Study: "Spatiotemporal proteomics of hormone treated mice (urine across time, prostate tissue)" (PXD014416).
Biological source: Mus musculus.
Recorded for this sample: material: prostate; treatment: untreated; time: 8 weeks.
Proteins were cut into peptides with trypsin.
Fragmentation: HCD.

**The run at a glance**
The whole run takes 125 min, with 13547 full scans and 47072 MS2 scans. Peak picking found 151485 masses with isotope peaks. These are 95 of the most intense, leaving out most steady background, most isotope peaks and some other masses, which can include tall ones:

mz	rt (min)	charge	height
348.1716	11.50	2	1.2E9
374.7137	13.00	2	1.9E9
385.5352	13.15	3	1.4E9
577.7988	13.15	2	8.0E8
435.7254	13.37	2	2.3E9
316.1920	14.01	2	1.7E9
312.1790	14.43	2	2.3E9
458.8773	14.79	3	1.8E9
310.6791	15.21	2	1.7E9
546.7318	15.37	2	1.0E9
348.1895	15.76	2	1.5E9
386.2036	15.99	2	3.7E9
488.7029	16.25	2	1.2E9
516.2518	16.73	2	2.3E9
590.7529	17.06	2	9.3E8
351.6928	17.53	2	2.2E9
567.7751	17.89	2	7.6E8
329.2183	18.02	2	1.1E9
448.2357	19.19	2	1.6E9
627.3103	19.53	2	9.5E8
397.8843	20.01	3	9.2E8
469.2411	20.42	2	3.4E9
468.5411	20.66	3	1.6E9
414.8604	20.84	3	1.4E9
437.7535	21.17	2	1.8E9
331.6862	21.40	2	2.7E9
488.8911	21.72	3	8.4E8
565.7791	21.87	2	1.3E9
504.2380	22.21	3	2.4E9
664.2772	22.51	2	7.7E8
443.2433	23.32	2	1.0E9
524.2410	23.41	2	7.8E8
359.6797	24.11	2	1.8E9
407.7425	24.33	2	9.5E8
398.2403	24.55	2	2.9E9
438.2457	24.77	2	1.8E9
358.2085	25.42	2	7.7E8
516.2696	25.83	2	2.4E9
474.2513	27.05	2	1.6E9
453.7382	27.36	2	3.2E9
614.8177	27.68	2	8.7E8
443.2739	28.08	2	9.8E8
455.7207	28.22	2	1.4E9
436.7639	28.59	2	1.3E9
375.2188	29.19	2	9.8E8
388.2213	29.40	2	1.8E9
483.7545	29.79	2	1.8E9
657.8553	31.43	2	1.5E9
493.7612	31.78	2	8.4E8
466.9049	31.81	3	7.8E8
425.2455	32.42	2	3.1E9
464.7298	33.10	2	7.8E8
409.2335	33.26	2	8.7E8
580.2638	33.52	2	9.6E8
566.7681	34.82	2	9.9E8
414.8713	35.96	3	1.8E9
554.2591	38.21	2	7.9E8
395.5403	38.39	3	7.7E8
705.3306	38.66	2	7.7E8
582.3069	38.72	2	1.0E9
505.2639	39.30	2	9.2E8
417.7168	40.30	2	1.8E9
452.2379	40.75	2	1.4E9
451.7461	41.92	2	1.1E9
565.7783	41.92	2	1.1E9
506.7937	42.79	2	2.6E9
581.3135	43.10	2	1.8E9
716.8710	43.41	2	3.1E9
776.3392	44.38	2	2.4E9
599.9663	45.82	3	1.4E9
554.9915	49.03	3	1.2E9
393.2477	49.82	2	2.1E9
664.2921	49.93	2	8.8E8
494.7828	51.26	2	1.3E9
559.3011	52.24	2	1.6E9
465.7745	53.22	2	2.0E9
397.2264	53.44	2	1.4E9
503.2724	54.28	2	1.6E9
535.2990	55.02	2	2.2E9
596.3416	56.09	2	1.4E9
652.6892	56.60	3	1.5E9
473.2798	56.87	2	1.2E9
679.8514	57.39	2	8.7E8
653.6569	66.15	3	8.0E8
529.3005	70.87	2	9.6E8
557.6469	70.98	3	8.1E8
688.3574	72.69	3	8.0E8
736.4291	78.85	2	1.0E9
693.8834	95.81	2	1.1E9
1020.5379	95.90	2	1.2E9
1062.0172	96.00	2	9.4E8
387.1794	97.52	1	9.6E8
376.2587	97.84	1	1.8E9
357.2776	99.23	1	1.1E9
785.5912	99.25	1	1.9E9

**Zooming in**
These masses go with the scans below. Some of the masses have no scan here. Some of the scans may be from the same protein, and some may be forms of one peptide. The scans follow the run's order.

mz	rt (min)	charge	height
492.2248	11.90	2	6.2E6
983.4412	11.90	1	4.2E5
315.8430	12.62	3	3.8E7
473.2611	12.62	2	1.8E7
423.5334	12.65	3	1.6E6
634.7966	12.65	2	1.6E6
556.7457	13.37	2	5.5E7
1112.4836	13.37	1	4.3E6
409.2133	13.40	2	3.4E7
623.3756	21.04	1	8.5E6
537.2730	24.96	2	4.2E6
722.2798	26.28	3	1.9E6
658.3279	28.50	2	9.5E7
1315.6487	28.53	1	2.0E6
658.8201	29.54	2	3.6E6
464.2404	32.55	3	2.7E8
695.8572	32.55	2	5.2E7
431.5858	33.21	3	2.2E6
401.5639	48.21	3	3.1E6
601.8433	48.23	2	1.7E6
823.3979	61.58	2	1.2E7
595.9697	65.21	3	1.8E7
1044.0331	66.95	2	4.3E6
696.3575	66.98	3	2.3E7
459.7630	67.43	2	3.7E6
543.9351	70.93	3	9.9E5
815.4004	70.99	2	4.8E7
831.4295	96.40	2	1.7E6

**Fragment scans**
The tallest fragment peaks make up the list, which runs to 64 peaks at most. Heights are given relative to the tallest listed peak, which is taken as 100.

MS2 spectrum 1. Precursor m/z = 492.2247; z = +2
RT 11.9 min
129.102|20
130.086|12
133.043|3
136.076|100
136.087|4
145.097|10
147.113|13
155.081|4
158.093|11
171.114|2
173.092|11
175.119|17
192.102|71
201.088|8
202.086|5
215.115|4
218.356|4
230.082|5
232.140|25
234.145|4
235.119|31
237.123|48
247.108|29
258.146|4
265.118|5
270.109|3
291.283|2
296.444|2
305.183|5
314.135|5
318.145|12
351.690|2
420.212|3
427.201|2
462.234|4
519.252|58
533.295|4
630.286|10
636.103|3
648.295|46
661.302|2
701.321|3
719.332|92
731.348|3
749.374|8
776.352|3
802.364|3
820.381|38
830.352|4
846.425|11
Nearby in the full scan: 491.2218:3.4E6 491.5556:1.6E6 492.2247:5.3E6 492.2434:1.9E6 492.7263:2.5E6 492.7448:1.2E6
Peak assignments:
| m/z | ion |
|---|---|
| 175.12 | y1 |
| 232.14 | y2 |
| 462.23 | y4 |
| 519.25 | y5 |
| 648.30 | y6 |
| 719.33 | y7 |
| 820.38 | y8 |
| 265.12 | b2 |
| 158.09 | y1-NH3 |
| 215.12 | y2-NH3 |
| 630.29 | y6-H2O |
| 701.32 | y7-H2O |
| 802.36 | y8-H2O |
| 247.11 | b2-H2O |
| 318.15 | b3-H2O |
| 237.12 | a2 |
| 145.10 | internal TA-CO |
| 155.08 | internal TA-H2O |
| 173.09 | internal TA |
| 201.09 | internal AE |
| 136.08 | imm Y |
Best candidate: YTAEGTEGR
Certainty: 0.99
Not ruled out: none close
Likely co-fragmented peptide: HPTDLDASK [z=2] - y1 147.11, y2 234.15, b2 235.12, y3 305.18, y4 420.21, y5 533.30, y8 846.43

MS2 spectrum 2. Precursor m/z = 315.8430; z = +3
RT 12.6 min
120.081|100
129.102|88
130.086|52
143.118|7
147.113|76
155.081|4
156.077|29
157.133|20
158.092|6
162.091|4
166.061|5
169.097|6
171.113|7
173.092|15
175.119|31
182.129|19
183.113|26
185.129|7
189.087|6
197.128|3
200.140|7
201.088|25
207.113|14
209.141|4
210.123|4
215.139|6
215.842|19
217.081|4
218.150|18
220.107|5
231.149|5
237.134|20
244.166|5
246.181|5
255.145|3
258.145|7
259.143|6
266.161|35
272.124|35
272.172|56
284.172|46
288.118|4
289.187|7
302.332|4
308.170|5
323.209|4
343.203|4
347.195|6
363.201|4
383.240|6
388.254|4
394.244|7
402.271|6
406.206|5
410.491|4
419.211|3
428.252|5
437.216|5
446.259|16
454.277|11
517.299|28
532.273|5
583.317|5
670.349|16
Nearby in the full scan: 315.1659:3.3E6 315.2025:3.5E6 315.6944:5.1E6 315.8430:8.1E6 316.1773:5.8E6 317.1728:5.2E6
Peak assignments:
| m/z | ion |
|---|---|
| 147.11 | y1 |
| 284.17 | y2 |
| 383.24 | y3 |
| 454.28 | y4 |
| 583.32 | y5 |
| 670.35 | y6 |
| 363.20 | b3 |
| 129.10 | y1-H2O |
| 130.09 | y1-NH3 |
| 266.16 | y2-H2O |
| 259.14 | b2-NH3 |
| 288.12 | internal SEA |
| 308.17 | internal AVH |
| 437.22 | internal EAVH |
| 120.08 | imm F |
Best candidate: KFSEAVHK
Certainty: 0.99
Not ruled out: none close

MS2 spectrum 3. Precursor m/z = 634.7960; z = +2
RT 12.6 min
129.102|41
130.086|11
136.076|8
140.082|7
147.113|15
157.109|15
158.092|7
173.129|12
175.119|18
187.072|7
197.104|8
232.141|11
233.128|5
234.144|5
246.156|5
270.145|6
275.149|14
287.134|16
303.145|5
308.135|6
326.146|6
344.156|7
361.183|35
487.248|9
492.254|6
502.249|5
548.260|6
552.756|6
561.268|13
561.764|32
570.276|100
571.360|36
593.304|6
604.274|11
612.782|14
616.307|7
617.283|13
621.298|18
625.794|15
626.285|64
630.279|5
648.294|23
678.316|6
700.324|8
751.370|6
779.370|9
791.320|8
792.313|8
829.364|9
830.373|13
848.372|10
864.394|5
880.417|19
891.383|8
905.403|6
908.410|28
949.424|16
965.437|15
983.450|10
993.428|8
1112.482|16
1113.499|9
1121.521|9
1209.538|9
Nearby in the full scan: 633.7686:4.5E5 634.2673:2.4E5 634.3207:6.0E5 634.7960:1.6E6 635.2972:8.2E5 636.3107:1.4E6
Peak assignments:
| m/z | ion |
|---|---|
| 361.18 | y3 |
| 648.29 | y6 |
| 848.37 | y8 |
| 949.42 | y9 |
| 1112.48 | y10 |
| 492.25 | b4 |
| 621.30 | b5 |
| 678.32 | b6 |
| 779.37 | b7 |
| 908.41 | b8 |
| 965.44 | b9 |
| 1121.52 | b10 |
| 561.27 | b10²⁺ |
| 287.13 | y2-NH3 |
| 344.16 | y3-NH3 |
| 630.28 | y6-H2O |
| 830.37 | y8-H2O |
| 303.15 | b2-NH3 |
| 604.27 | b5-NH3 |
| 891.38 | b8-NH3 |
| 552.76 | b10-NH3²⁺ |
| 593.30 | a5 |
| 751.37 | a7 |
| 880.42 | a8 |
| 625.79 | parent-H2O²⁺ |
| 626.29 | parent-NH3²⁺ |
| 187.07 | internal EG |
| 136.08 | imm Y |
Best candidate: RYTAEGTEGRE
Certainty: 0.99
Not ruled out: none close

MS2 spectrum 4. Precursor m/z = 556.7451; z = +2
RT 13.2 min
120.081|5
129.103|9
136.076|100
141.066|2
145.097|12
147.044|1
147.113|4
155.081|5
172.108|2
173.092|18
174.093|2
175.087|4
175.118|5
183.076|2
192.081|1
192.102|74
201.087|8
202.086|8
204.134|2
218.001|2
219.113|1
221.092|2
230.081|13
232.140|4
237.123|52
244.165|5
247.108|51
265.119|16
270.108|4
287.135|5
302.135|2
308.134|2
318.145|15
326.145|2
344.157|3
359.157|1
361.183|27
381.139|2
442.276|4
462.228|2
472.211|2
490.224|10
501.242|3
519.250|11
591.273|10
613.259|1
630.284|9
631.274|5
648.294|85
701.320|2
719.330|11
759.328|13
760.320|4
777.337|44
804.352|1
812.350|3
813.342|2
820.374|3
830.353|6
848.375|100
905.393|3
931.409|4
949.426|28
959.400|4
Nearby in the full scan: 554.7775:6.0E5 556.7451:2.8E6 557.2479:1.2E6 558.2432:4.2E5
Against scan 1, the neutral mass is about 129.04 Da heavier. Recurring here: scan 1's b2. Moved by the same mass: that scan's y2 to 361.18 (y3 here), y4 to 591.27 (y5 here), y5 to 648.29 (y6 here), y6 to 777.34 (y7 here), y7 to 848.38 (y8 here).
Peak assignments:
| m/z | ion |
|---|---|
| 361.18 | y3 |
| 490.22 | y4 |
| 591.27 | y5 |
| 648.29 | y6 |
| 777.34 | y7 |
| 848.38 | y8 |
| 949.43 | y9 |
| 265.12 | b2 |
| 287.14 | y2-NH3 |
| 344.16 | y3-NH3 |
| 472.21 | y4-H2O |
| 630.28 | y6-H2O |
| 631.27 | y6-NH3 |
| 759.33 | y7-H2O |
| 931.41 | y9-H2O |
| 247.11 | b2-H2O |
| 318.15 | b3-H2O |
| 237.12 | a2 |
| 145.10 | internal TA-CO |
| 155.08 | internal TA-H2O |
| 173.09 | internal TA |
| 183.08 | internal AE-H2O |
| 201.09 | internal AE |
| 302.14 | internal TAE |
| 359.16 | internal TAEG |
| 136.08 | imm Y |
Best candidate: YTAEGTEGRE
Certainty: 0.99
Not ruled out: none close

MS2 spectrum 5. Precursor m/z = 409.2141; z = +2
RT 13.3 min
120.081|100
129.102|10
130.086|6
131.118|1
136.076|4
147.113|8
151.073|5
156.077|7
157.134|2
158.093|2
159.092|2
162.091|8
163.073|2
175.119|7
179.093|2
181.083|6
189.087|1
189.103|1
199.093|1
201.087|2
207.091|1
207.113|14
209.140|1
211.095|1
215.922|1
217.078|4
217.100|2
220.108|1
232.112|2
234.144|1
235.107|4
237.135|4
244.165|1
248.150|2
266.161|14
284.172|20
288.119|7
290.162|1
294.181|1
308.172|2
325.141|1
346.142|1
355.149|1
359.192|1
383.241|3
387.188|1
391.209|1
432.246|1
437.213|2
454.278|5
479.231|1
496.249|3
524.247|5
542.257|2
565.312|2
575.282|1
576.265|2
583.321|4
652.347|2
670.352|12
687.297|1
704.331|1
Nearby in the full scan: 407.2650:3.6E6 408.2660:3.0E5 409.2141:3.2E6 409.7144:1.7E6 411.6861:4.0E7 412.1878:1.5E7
Compared with scan 2, this peptide measures about 128.09 Da lighter. The peaks in common include that scan's y1, y2, y3, y4, y5 and y6. Moved by the same mass: scan 2's b3 to 235.11 (b2 here).
Peak assignments:
| m/z | ion |
|---|---|
| 147.11 | y1 |
| 284.17 | y2 |
| 383.24 | y3 |
| 454.28 | y4 |
| 583.32 | y5 |
| 670.35 | y6 |
| 235.11 | b2 |
| 129.10 | y1-H2O |
| 130.09 | y1-NH3 |
| 266.16 | y2-H2O |
| 565.31 | y5-H2O |
| 652.35 | y6-H2O |
| 217.10 | b2-H2O |
| 346.14 | b3-H2O |
| 207.11 | a2 |
| 201.09 | internal EA |
| 209.14 | internal VH-CO |
| 237.14 | internal VH |
| 288.12 | internal SEA |
| 308.17 | internal AVH |
| 387.19 | internal SEAV |
| 437.21 | internal EAVH |
| 120.08 | imm F |
Best candidate: FSEAVHK
Certainty: 0.99
Not ruled out: none close

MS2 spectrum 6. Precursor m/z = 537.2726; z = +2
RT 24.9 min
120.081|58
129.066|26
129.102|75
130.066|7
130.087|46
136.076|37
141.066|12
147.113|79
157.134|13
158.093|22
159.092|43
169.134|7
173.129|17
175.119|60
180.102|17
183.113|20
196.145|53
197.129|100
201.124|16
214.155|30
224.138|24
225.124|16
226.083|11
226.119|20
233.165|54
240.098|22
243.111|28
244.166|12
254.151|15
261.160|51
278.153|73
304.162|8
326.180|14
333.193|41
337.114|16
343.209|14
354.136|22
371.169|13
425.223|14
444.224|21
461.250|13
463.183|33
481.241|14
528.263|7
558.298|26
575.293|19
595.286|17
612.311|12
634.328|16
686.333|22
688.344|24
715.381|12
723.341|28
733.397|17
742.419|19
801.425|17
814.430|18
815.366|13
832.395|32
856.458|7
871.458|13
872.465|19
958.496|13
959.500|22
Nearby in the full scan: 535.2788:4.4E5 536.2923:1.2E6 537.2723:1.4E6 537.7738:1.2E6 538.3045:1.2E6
Peak assignments:
| m/z | ion |
|---|---|
| 175.12 | y1 |
| 304.16 | y2 |
| 832.40 | y6 |
| 158.09 | y1-NH3 |
| 686.33 | y5-NH3 |
| 815.37 | y6-NH3 |
| 224.14 | b2-H2O |
| 225.12 | b2-NH3 |
| 214.16 | a2 |
| 528.26 | parent-H2O²⁺ |
Best candidate: QIEERNER
Certainty: 0.90
Not ruled out: none close

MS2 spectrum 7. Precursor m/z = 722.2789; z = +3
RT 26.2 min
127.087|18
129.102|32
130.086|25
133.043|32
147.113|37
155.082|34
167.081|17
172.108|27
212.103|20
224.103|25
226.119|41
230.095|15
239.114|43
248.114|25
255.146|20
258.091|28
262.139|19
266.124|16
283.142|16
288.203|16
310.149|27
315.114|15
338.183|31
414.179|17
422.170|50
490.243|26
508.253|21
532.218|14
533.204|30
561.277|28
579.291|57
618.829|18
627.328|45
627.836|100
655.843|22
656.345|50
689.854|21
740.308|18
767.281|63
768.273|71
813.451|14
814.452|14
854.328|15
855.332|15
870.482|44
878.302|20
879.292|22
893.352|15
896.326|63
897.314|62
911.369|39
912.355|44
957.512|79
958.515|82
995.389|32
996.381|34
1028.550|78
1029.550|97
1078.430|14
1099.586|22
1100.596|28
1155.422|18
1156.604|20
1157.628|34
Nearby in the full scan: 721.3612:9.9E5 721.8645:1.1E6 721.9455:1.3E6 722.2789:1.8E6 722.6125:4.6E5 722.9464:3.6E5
Peak assignments: -
Best candidate: no peptide assigned

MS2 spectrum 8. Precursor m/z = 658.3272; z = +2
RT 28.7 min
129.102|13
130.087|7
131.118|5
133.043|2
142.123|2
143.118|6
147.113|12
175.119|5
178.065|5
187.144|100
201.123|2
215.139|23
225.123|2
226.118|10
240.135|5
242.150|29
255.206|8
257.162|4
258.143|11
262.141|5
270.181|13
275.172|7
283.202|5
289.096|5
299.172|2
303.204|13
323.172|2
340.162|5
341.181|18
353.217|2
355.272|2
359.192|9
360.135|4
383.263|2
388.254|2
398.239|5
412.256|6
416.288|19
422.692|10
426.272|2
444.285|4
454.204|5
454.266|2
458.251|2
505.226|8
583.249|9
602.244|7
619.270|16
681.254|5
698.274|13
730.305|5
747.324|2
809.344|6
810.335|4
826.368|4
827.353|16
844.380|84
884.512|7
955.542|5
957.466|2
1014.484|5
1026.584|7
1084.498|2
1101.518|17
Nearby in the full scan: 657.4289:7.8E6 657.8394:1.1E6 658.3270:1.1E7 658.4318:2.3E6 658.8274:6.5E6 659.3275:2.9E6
Peak assignments:
| m/z | ion |
|---|---|
| 147.11 | y1 |
| 262.14 | y2 |
| 505.23 | y4 |
| 619.27 | y5 |
| 747.32 | y6 |
| 844.38 | y7 |
| 422.69 | y7²⁺ |
| 957.47 | y8 |
| 1014.48 | y9 |
| 1101.52 | y10 |
| 215.14 | b2 |
| 359.19 | b4 |
| 129.10 | y1-H2O |
| 130.09 | y1-NH3 |
| 602.24 | y5-NH3 |
| 730.31 | y6-NH3 |
| 826.37 | y7-H2O |
| 827.35 | y7-NH3 |
| 1084.50 | y10-NH3 |
| 341.18 | b4-H2O |
| 454.27 | b5-H2O |
| 187.14 | a2 |
| 201.12 | internal LS |
| 226.12 | internal PQ |
| 240.14 | internal LSG-H2O |
| 258.14 | internal LSG |
| 340.16 | internal PQN |
| 454.20 | internal PQNN |
| 583.25 | internal PQNNE |
| 698.27 | internal PQNNED |
Best candidate: TLSGLPQNNEDK
Certainty: 0.99
Not ruled out: none close

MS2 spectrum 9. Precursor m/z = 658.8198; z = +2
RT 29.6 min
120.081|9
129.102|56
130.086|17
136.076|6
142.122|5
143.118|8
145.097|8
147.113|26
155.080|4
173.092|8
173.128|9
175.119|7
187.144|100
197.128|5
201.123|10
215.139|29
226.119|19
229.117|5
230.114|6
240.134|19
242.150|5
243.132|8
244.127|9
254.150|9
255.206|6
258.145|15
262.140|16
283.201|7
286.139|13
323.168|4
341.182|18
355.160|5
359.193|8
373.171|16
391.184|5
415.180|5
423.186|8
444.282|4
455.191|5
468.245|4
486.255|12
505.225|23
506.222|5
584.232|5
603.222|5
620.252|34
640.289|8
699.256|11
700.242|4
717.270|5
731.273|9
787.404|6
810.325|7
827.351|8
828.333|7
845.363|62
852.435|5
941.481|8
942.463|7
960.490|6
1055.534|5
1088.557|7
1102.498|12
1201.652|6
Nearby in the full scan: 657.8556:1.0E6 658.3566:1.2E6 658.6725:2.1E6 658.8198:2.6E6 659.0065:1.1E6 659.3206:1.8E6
Compared with scan 8, this peptide measures about 0.99 Da heavier. Shared peaks include scan 8's b2, b4, y1, y2 and y4. Moved by the same mass, divided by the ion's charge: that scan's y5 to 620.25, y7 to 845.36, y7²⁺ to 423.19, y10 to 1102.50.
Peak assignments:
| m/z | ion |
|---|---|
| 147.11 | y1 |
| 262.14 | y2 |
| 391.18 | y3 |
| 505.23 | y4 |
| 620.25 | y5 |
| 845.36 | y7 |
| 423.19 | y7²⁺ |
| 1102.50 | y10 |
| 215.14 | b2 |
| 359.19 | b4 |
| 129.10 | y1-H2O |
| 130.09 | y1-NH3 |
| 244.13 | y2-H2O |
| 373.17 | y3-H2O |
| 603.22 | y5-NH3 |
| 827.35 | y7-H2O |
| 828.33 | y7-NH3 |
| 197.13 | b2-H2O |
| 341.18 | b4-H2O |
| 187.14 | a2 |
| 173.13 | internal LS-CO |
| 201.12 | internal LS |
| 226.12 | internal PQ |
| 240.13 | internal LSG-H2O |
| 258.15 | internal LSG |
| 455.19 | internal PQN[Deamidated]N |
| 584.23 | internal PQN[Deamidated]NE |
| 699.26 | internal PQN[Deamidated]NED |
Best candidate: TLSGLPQN[Deamidated]NEDK
Certainty: 0.90
Not ruled out: TLSGLPQNN[Deamidated]EDK (0.05)
Same sequence; the site is what is uncertain.

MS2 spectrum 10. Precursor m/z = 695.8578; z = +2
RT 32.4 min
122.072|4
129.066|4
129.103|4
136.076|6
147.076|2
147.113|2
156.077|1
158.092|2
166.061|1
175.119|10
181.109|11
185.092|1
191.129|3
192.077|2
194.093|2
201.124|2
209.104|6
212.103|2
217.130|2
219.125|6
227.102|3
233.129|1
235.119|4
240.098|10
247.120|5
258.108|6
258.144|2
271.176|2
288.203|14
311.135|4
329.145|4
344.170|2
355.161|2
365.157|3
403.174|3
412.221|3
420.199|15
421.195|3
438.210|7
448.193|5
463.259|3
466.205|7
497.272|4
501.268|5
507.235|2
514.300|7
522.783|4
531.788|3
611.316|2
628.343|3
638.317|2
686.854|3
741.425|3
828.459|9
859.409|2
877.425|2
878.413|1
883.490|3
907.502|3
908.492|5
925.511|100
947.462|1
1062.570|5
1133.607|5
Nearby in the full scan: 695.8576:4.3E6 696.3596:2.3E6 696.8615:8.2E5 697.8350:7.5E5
Peak assignments:
| m/z | ion |
|---|---|
| 175.12 | y1 |
| 288.20 | y2 |
| 514.30 | y4 |
| 628.34 | y5 |
| 741.43 | y6 |
| 828.46 | y7 |
| 925.51 | y8 |
| 463.26 | y8²⁺ |
| 1062.57 | y9 |
| 531.79 | y9²⁺ |
| 1133.61 | y10 |
| 258.11 | b2 |
| 329.15 | b3 |
| 466.21 | b4 |
| 877.43 | b8 |
| 158.09 | y1-NH3 |
| 271.18 | y2-NH3 |
| 497.27 | y4-NH3 |
| 611.32 | y5-NH3 |
| 907.50 | y8-H2O |
| 908.49 | y8-NH3 |
| 522.78 | y9-H2O²⁺ |
| 240.10 | b2-H2O |
| 311.14 | b3-H2O |
| 448.19 | b4-H2O |
| 859.41 | b8-H2O |
| 438.21 | a4 |
| 686.85 | parent-H2O²⁺ |
| 181.11 | internal AH-CO |
| 185.09 | internal PS |
| 201.12 | internal SL |
| 209.10 | internal AH |
| 212.10 | internal NP |
| 227.10 | internal PE |
| 235.12 | internal HP |
| 412.22 | internal PSLN |
| 638.32 | internal PSLNPE |
Best candidate: EQAHPSLNPELR
Certainty: 0.99
Not ruled out: none close

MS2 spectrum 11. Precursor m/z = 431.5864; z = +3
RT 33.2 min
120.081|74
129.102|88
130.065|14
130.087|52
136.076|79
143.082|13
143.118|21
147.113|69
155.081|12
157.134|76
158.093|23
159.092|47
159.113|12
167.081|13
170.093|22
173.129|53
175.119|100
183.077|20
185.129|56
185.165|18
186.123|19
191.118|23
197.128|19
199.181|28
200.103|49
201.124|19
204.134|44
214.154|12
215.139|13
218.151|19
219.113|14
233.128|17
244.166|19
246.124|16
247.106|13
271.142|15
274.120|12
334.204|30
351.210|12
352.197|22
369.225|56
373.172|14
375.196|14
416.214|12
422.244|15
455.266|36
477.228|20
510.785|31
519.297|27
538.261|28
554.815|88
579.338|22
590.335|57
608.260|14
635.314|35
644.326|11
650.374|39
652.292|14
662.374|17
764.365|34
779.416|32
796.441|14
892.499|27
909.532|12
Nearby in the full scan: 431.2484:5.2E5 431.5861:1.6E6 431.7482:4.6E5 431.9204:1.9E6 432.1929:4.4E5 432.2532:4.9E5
Peak assignments:
| m/z | ion |
|---|---|
| 175.12 | y1 |
| 369.23 | y3 |
| 334.20 | y6²⁺ |
| 796.44 | y7 |
| 909.53 | y8 |
| 455.27 | y8²⁺ |
| 519.30 | y9²⁺ |
| 554.82 | y10²⁺ |
| 590.34 | y11²⁺ |
| 185.13 | b2 |
| 158.09 | y1-NH3 |
| 352.20 | y3-NH3 |
| 579.34 | y5-NH3 |
| 650.37 | y6-NH3 |
| 779.42 | y7-NH3 |
| 892.50 | y8-NH3 |
| 510.79 | y9-NH3²⁺ |
| 157.13 | a2 |
| 271.14 | internal AAQ |
Best candidate: LAAQLEAARPPR
Certainty: 0.99
Not ruled out: none close

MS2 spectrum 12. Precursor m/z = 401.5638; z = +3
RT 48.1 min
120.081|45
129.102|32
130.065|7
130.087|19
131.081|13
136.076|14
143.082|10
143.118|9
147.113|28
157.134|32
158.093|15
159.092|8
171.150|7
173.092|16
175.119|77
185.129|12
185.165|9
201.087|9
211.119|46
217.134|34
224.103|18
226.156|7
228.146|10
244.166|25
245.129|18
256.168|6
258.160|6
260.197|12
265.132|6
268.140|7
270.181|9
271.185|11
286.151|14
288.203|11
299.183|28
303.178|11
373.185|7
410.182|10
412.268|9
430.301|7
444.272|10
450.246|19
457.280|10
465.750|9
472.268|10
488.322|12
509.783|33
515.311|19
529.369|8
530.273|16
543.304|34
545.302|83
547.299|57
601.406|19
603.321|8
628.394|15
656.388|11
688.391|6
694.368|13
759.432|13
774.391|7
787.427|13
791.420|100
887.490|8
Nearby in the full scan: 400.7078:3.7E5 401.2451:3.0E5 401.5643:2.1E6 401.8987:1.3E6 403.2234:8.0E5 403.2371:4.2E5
Peak assignments:
| m/z | ion |
|---|---|
| 175.12 | y1 |
| 303.18 | y2 |
| 450.25 | y3 |
| 547.30 | y4 |
| 694.37 | y5 |
| 791.42 | y6 |
| 509.78 | y8²⁺ |
| 545.30 | y9²⁺ |
| 185.13 | b2 |
| 256.17 | b3 |
| 412.27 | b4 |
| 656.39 | b6 |
| 158.09 | y1-NH3 |
| 286.15 | y2-NH3 |
| 530.27 | y4-NH3 |
| 774.39 | y6-NH3 |
| 465.75 | y7-NH3²⁺ |
| 157.13 | a2 |
| 628.39 | a6 |
| 143.08 | internal AA |
| 217.13 | internal PF-CO |
| 228.15 | internal AR |
| 245.13 | internal PF |
| 299.18 | internal AAR |
| 373.19 | internal PFQ |
| 472.27 | internal ARPF |
| 120.08 | imm F |
Best candidate: LAARPFPFQR
Certainty: 0.99
Not ruled out: none close

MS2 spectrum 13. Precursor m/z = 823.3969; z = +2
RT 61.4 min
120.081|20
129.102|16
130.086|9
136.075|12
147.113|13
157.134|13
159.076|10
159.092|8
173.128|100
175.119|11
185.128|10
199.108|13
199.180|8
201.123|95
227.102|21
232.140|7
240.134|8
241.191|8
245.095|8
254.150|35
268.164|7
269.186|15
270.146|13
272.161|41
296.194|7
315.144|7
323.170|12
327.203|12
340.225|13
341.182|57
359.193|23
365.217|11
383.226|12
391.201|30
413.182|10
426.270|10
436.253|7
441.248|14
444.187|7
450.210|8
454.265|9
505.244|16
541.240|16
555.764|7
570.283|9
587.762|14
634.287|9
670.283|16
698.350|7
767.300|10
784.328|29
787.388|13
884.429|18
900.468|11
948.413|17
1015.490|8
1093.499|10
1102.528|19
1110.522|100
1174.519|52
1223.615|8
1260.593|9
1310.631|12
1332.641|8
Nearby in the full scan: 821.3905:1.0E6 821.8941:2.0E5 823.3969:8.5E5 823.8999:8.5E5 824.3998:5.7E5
Peak assignments:
| m/z | ion |
|---|---|
| 147.11 | y1 |
| 391.20 | y3 |
| 505.24 | y4 |
| 634.29 | y5 |
| 1174.52 | y9 |
| 587.76 | y9²⁺ |
| 201.12 | b2 |
| 272.16 | b3 |
| 359.19 | b4 |
| 129.10 | y1-H2O |
| 130.09 | y1-NH3 |
| 327.20 | y3-CH4SO |
| 441.25 | y4-CH4SO |
| 698.35 | y6-CH4SO |
| 884.43 | y7-CH4SO |
| 1110.52 | y9-CH4SO |
| 555.76 | y9-CH4SO²⁺ |
| 1310.63 | y11-CH4SO |
| 254.15 | b3-H2O |
| 341.18 | b4-H2O |
| 454.27 | b5-H2O |
| 173.13 | a2 |
| 157.13 | internal LA-CO |
| 159.08 | internal AS |
| 185.13 | internal LA |
| 199.11 | internal PE-CO |
| 227.10 | internal PE |
| 245.10 | internal PM[Oxidation] |
| 315.14 | internal WQ |
| 413.18 | internal PEW |
| 444.19 | internal EWQ |
| 541.24 | internal PEWQ |
| 670.28 | internal PEWQE |
| 784.33 | internal PEWQEN |
| 159.09 | imm W |
Best candidate: SLASLPEWQENPM[Oxidation]K
Certainty: 0.99
Not ruled out: none close

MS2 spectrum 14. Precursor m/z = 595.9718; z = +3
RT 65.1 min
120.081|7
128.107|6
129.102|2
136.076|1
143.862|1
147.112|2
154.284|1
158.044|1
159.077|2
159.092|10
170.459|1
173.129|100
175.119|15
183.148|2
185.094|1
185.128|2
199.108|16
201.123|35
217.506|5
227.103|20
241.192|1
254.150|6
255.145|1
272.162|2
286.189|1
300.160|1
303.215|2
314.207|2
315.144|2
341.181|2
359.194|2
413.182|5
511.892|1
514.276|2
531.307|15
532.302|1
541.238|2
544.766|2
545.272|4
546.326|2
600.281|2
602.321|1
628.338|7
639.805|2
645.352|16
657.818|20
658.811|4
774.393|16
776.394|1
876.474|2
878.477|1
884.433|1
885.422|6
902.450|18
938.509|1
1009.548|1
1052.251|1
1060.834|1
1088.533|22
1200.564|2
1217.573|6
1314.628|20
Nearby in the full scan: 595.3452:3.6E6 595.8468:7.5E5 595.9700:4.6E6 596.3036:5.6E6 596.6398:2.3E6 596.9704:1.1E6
Against scan 13, this peptide measures about 140.11 Da heavier. Recurring here: that scan's b2, b3 and b4. Shifted by that mass, divided by the ion's charge: scan 13's y3 to 531.31 (y4 here), y4 to 645.35 (y5 here), y5 to 774.39 (y6 here), y9 to 1314.63 (y10 here), y9²⁺ to 657.82 (y10²⁺ here).
Peak assignments:
| m/z | ion |
|---|---|
| 175.12 | y1 |
| 303.22 | y2 |
| 531.31 | y4 |
| 645.35 | y5 |
| 774.39 | y6 |
| 902.45 | y7 |
| 1088.53 | y8 |
| 544.77 | y8²⁺ |
| 1217.57 | y9 |
| 1314.63 | y10 |
| 657.82 | y10²⁺ |
| 201.12 | b2 |
| 272.16 | b3 |
| 359.19 | b4 |
| 286.19 | y2-NH3 |
| 514.28 | y4-NH3 |
| 884.43 | y7-H2O |
| 885.42 | y7-NH3 |
| 600.28 | y9-H2O²⁺ |
| 254.15 | b3-H2O |
| 341.18 | b4-H2O |
| 173.13 | a2 |
| 159.08 | internal AS |
| 185.13 | internal LA |
| 199.11 | internal PE-CO |
| 227.10 | internal PE |
| 315.14 | internal WQ |
| 413.18 | internal PEW |
| 541.24 | internal PEWQ |
| 159.09 | imm W |
Best candidate: SLASLPEWQENPMKR
Certainty: 0.99
Not ruled out: none close

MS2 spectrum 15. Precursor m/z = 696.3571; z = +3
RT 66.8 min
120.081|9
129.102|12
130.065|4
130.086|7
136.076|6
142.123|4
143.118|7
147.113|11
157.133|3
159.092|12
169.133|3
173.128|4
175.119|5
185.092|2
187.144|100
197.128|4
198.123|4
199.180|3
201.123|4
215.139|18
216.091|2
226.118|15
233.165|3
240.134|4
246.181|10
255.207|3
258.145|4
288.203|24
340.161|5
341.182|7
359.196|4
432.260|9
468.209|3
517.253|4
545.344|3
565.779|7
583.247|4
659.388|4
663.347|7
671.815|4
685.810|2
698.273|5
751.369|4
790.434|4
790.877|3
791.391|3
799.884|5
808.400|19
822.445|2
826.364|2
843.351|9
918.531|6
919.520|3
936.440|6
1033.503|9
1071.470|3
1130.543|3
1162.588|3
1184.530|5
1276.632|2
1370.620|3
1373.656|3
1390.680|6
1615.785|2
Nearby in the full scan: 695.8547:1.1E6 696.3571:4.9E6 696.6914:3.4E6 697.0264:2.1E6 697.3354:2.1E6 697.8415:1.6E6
Compared with scan 8, this peptide measures about 771.41 Da heavier. The peaks in common include scan 8's b2, b4 and y1. Shifted by that mass, divided by the ion's charge: scan 8's y4 to 1276.63 (y10 here), y5 to 1390.68 (y11 here), y7 to 1615.79 (y13 here), y7²⁺ to 808.40 (y13²⁺ here).
Peak assignments:
| m/z | ion |
|---|---|
| 147.11 | y1 |
| 246.18 | y2 |
| 432.26 | y3 |
| 545.34 | y4 |
| 659.39 | y5 |
| 790.43 | y6 |
| 918.53 | y7 |
| 1162.59 | y9 |
| 1276.63 | y10 |
| 1390.68 | y11 |
| 1615.79 | y13 |
| 808.40 | y13²⁺ |
| 215.14 | b2 |
| 359.20 | b4 |
| 129.10 | y1-H2O |
| 130.09 | y1-NH3 |
| 1373.66 | y11-NH3 |
| 799.88 | y13-NH3²⁺ |
| 197.13 | b2-H2O |
| 341.18 | b4-H2O |
| 187.14 | a2 |
| 173.13 | internal LS-CO |
| 198.12 | internal PQ-CO |
| 201.12 | internal LS |
| 226.12 | internal PQ |
| 240.13 | internal LSG-H2O |
| 258.15 | internal LSG |
| 340.16 | internal PQN |
| 583.25 | internal PQNNE |
| 698.27 | internal PQNNED |
| 159.09 | imm W |
Best candidate: TLSGLPQNNEDKMNLWVK
Certainty: 0.99
Not ruled out: none close

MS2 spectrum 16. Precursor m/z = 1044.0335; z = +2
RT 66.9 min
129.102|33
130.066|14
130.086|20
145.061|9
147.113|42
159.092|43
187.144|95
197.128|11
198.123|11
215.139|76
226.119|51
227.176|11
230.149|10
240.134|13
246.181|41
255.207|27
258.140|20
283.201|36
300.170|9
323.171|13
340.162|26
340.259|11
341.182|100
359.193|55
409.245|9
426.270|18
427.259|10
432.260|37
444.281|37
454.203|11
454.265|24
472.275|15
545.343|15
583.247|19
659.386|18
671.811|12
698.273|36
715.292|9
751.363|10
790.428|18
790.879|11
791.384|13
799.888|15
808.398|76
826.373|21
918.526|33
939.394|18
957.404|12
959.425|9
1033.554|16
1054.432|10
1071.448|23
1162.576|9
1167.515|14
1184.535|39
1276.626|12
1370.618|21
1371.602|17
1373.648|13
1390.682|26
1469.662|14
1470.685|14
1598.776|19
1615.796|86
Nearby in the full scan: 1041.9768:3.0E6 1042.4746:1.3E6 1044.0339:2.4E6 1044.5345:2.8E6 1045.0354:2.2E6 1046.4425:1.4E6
Same neutral mass as scan 15, in a different charge state and at about the same time. Shared peaks include that scan's y5, y6, y7, y9, y10, y11, y13 and y13²⁺.
Peak assignments:
| m/z | ion |
|---|---|
| 147.11 | y1 |
| 246.18 | y2 |
| 432.26 | y3 |
| 545.34 | y4 |
| 659.39 | y5 |
| 790.43 | y6 |
| 918.53 | y7 |
| 1033.55 | y8 |
| 1162.58 | y9 |
| 1276.63 | y10 |
| 1390.68 | y11 |
| 1615.80 | y13 |
| 808.40 | y13²⁺ |
| 215.14 | b2 |
| 359.19 | b4 |
| 472.28 | b5 |
| 129.10 | y1-H2O |
| 130.09 | y1-NH3 |
| 1373.65 | y11-NH3 |
| 751.36 | y12-NH3²⁺ |
| 1598.78 | y13-NH3 |
| 799.89 | y13-NH3²⁺ |
| 197.13 | b2-H2O |
| 341.18 | b4-H2O |
| 454.27 | b5-H2O |
| 187.14 | a2 |
| 444.28 | a5 |
| 145.06 | internal SG |
| 198.12 | internal PQ-CO |
| 226.12 | internal PQ |
| 300.17 | internal LW |
| 340.16 | internal PQN |
| 454.20 | internal PQNN |
| 583.25 | internal PQNNE |
| 698.27 | internal PQNNED |
| 159.09 | imm W |
Best candidate: TLSGLPQNNEDKMNLWVK
Certainty: 0.99
Not ruled out: none close

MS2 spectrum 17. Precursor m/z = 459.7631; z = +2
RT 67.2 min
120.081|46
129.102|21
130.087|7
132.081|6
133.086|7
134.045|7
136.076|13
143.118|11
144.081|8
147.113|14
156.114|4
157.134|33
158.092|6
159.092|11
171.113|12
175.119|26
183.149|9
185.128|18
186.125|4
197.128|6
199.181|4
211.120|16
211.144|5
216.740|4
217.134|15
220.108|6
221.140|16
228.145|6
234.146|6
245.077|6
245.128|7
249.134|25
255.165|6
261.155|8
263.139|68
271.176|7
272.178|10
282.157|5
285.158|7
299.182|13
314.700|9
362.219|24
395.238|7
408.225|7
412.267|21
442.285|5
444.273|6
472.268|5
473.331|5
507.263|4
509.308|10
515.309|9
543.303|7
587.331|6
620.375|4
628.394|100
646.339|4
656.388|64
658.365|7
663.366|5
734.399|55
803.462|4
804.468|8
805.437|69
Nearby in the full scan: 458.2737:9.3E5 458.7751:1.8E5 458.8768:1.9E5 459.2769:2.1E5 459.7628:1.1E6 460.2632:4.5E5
Compared with scan 12, the neutral mass is about 284.16 Da lighter. Recurring here: that scan's b2, b4 and b6. Shifted by that mass: scan 12's y4 to 263.14 (y2 here), y6 to 507.26 (y4 here).
Peak assignments:
| m/z | ion |
|---|---|
| 263.14 | y2 |
| 507.26 | y4 |
| 663.37 | y5 |
| 734.40 | y6 |
| 805.44 | y7 |
| 185.13 | b2 |
| 412.27 | b4 |
| 255.17 | b5²⁺ |
| 656.39 | b6 |
| 245.13 | y2-H2O |
| 646.34 | y5-NH3 |
| 395.24 | b4-NH3 |
| 157.13 | a2 |
| 628.39 | a6 |
| 228.15 | internal AR |
| 299.18 | internal AAR |
| 472.27 | internal ARPF |
| 120.08 | imm F |
Best candidate: LAARPFPF
Certainty: 0.99
Not ruled out: none close

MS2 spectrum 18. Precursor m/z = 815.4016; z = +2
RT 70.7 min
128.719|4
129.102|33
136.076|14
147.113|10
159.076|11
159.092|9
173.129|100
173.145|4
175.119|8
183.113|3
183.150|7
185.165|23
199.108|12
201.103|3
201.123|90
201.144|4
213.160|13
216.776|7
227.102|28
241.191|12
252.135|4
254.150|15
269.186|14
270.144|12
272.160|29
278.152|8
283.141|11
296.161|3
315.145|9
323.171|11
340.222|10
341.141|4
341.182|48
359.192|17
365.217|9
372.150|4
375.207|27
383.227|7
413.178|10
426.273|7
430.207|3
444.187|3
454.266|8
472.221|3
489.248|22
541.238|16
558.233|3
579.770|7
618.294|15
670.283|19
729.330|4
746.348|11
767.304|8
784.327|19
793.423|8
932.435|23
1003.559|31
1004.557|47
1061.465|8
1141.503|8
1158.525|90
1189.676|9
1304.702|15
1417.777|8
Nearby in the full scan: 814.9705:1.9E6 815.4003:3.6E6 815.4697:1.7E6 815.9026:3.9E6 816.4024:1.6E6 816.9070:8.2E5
Compared with scan 13, this peptide measures about 15.99 Da lighter. The peaks in common include scan 13's b2, b3, b4 and y1. Shifted by that mass, divided by the ion's charge: that scan's y3 to 375.21, y4 to 489.25, y5 to 618.29, y9 to 1158.53, y9²⁺ to 579.77.
Peak assignments:
| m/z | ion |
|---|---|
| 147.11 | y1 |
| 278.15 | y2 |
| 375.21 | y3 |
| 489.25 | y4 |
| 618.29 | y5 |
| 746.35 | y6 |
| 932.44 | y7 |
| 1061.47 | y8 |
| 1158.53 | y9 |
| 579.77 | y9²⁺ |
| 201.12 | b2 |
| 272.16 | b3 |
| 359.19 | b4 |
| 129.10 | y1-H2O |
| 472.22 | y4-NH3 |
| 729.33 | y6-NH3 |
| 1141.50 | y9-NH3 |
| 183.11 | b2-H2O |
| 254.15 | b3-H2O |
| 341.18 | b4-H2O |
| 454.27 | b5-H2O |
| 173.13 | a2 |
| 159.08 | internal AS |
| 199.11 | internal PE-CO |
| 227.10 | internal PE |
| 315.15 | internal WQ |
| 372.15 | internal QEN |
| 413.18 | internal PEW |
| 444.19 | internal EWQ |
| 541.24 | internal PEWQ |
| 558.23 | internal WQEN |
| 670.28 | internal PEWQE |
| 784.33 | internal PEWQEN |
| 159.09 | imm W |
Best candidate: SLASLPEWQENPMK
Certainty: 0.99
Not ruled out: none close

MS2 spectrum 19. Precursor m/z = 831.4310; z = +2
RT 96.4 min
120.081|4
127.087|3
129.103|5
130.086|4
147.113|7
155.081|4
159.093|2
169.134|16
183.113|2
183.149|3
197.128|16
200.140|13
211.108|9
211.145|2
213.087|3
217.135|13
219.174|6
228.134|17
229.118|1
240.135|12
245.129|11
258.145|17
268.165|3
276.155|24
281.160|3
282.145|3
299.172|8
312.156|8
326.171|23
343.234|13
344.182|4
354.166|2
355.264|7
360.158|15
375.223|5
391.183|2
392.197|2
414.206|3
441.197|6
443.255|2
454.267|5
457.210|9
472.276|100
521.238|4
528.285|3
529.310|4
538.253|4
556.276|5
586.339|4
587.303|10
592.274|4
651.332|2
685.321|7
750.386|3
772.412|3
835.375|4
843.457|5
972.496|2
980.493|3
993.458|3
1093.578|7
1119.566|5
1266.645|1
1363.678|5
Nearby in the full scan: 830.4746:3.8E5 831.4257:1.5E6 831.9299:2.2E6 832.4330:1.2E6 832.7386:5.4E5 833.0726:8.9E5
Peak assignments:
| m/z | ion |
|---|---|
| 147.11 | y1 |
| 343.23 | y3 |
| 529.31 | y4 |
| 586.34 | y5 |
| 772.41 | y6 |
| 843.46 | y7 |
| 972.50 | y8 |
| 1119.57 | y9 |
| 1266.65 | y10 |
| 1363.68 | y11 |
| 228.13 | b2 |
| 299.17 | b3 |
| 129.10 | y1-H2O |
| 130.09 | y1-NH3 |
| 211.11 | b2-NH3 |
| 281.16 | b3-H2O |
| 282.15 | b3-NH3 |
| 200.14 | a2 |
| 392.20 | internal PFF |
| 521.24 | internal PFFE |
| 592.27 | internal PFFEA |
| 120.08 | imm F |
| 159.09 | imm W |
Best candidate: NLAPFFEAWGWPVK
Certainty: 0.99
Not ruled out: none close

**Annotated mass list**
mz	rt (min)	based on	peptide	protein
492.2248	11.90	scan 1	YTAEGTEGR	Tcaf3
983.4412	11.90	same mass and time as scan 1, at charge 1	YTAEGTEGR	Tcaf3
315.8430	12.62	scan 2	KFSEAVHK	Tcaf3
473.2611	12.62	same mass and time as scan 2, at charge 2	KFSEAVHK	Tcaf3
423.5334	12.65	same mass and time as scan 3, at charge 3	RYTAEGTEGRE	Tcaf3
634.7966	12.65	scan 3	RYTAEGTEGRE	Tcaf3
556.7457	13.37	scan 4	YTAEGTEGRE	Tcaf3
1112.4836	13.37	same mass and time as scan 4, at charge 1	YTAEGTEGRE	Tcaf3
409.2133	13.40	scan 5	FSEAVHK	Tcaf3
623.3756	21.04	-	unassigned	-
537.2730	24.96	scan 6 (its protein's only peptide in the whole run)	QIEERNER	Ttc1 (rests on one peptide)
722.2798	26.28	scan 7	unassigned	-
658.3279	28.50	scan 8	TLSGLPQNNEDK	Tcaf3
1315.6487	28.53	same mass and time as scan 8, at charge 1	TLSGLPQNNEDK	Tcaf3
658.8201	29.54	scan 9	TLSGLPQN[Deamidated]NEDK (site uncertain)	Tcaf3
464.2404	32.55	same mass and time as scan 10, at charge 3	EQAHPSLNPELR	Tcaf3
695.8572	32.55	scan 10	EQAHPSLNPELR	Tcaf3
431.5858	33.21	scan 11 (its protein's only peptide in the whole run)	LAAQLEAARPPR	Ssh3 (rests on one peptide)
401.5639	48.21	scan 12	LAARPFPFQR	Tcaf3
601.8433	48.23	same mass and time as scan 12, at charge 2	LAARPFPFQR	Tcaf3
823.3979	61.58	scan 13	SLASLPEWQENPM[Oxidation]K	Tcaf3
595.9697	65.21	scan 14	SLASLPEWQENPMKR	Tcaf3
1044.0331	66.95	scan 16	TLSGLPQNNEDKMNLWVK	Tcaf3
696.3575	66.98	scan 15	TLSGLPQNNEDKMNLWVK	Tcaf3
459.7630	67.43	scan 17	LAARPFPF	Tcaf3
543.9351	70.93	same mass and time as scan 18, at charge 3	SLASLPEWQENPMK	Tcaf3
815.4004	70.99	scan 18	SLASLPEWQENPMK	Tcaf3
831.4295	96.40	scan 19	NLAPFFEAWGWPVK	Tcaf3

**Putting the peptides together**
- Scans 1, 2, 3, 4, 5, 8, 9, 10, 12, 13, 14, 15, 16, 17, 18 and 19: 13 peptides of TRPM8 channel-associated factor 3 (Tcaf3, Q6QR59). These scans cover residues 692-701, 787-798, 845-884 and 890-914 of its 914 residues.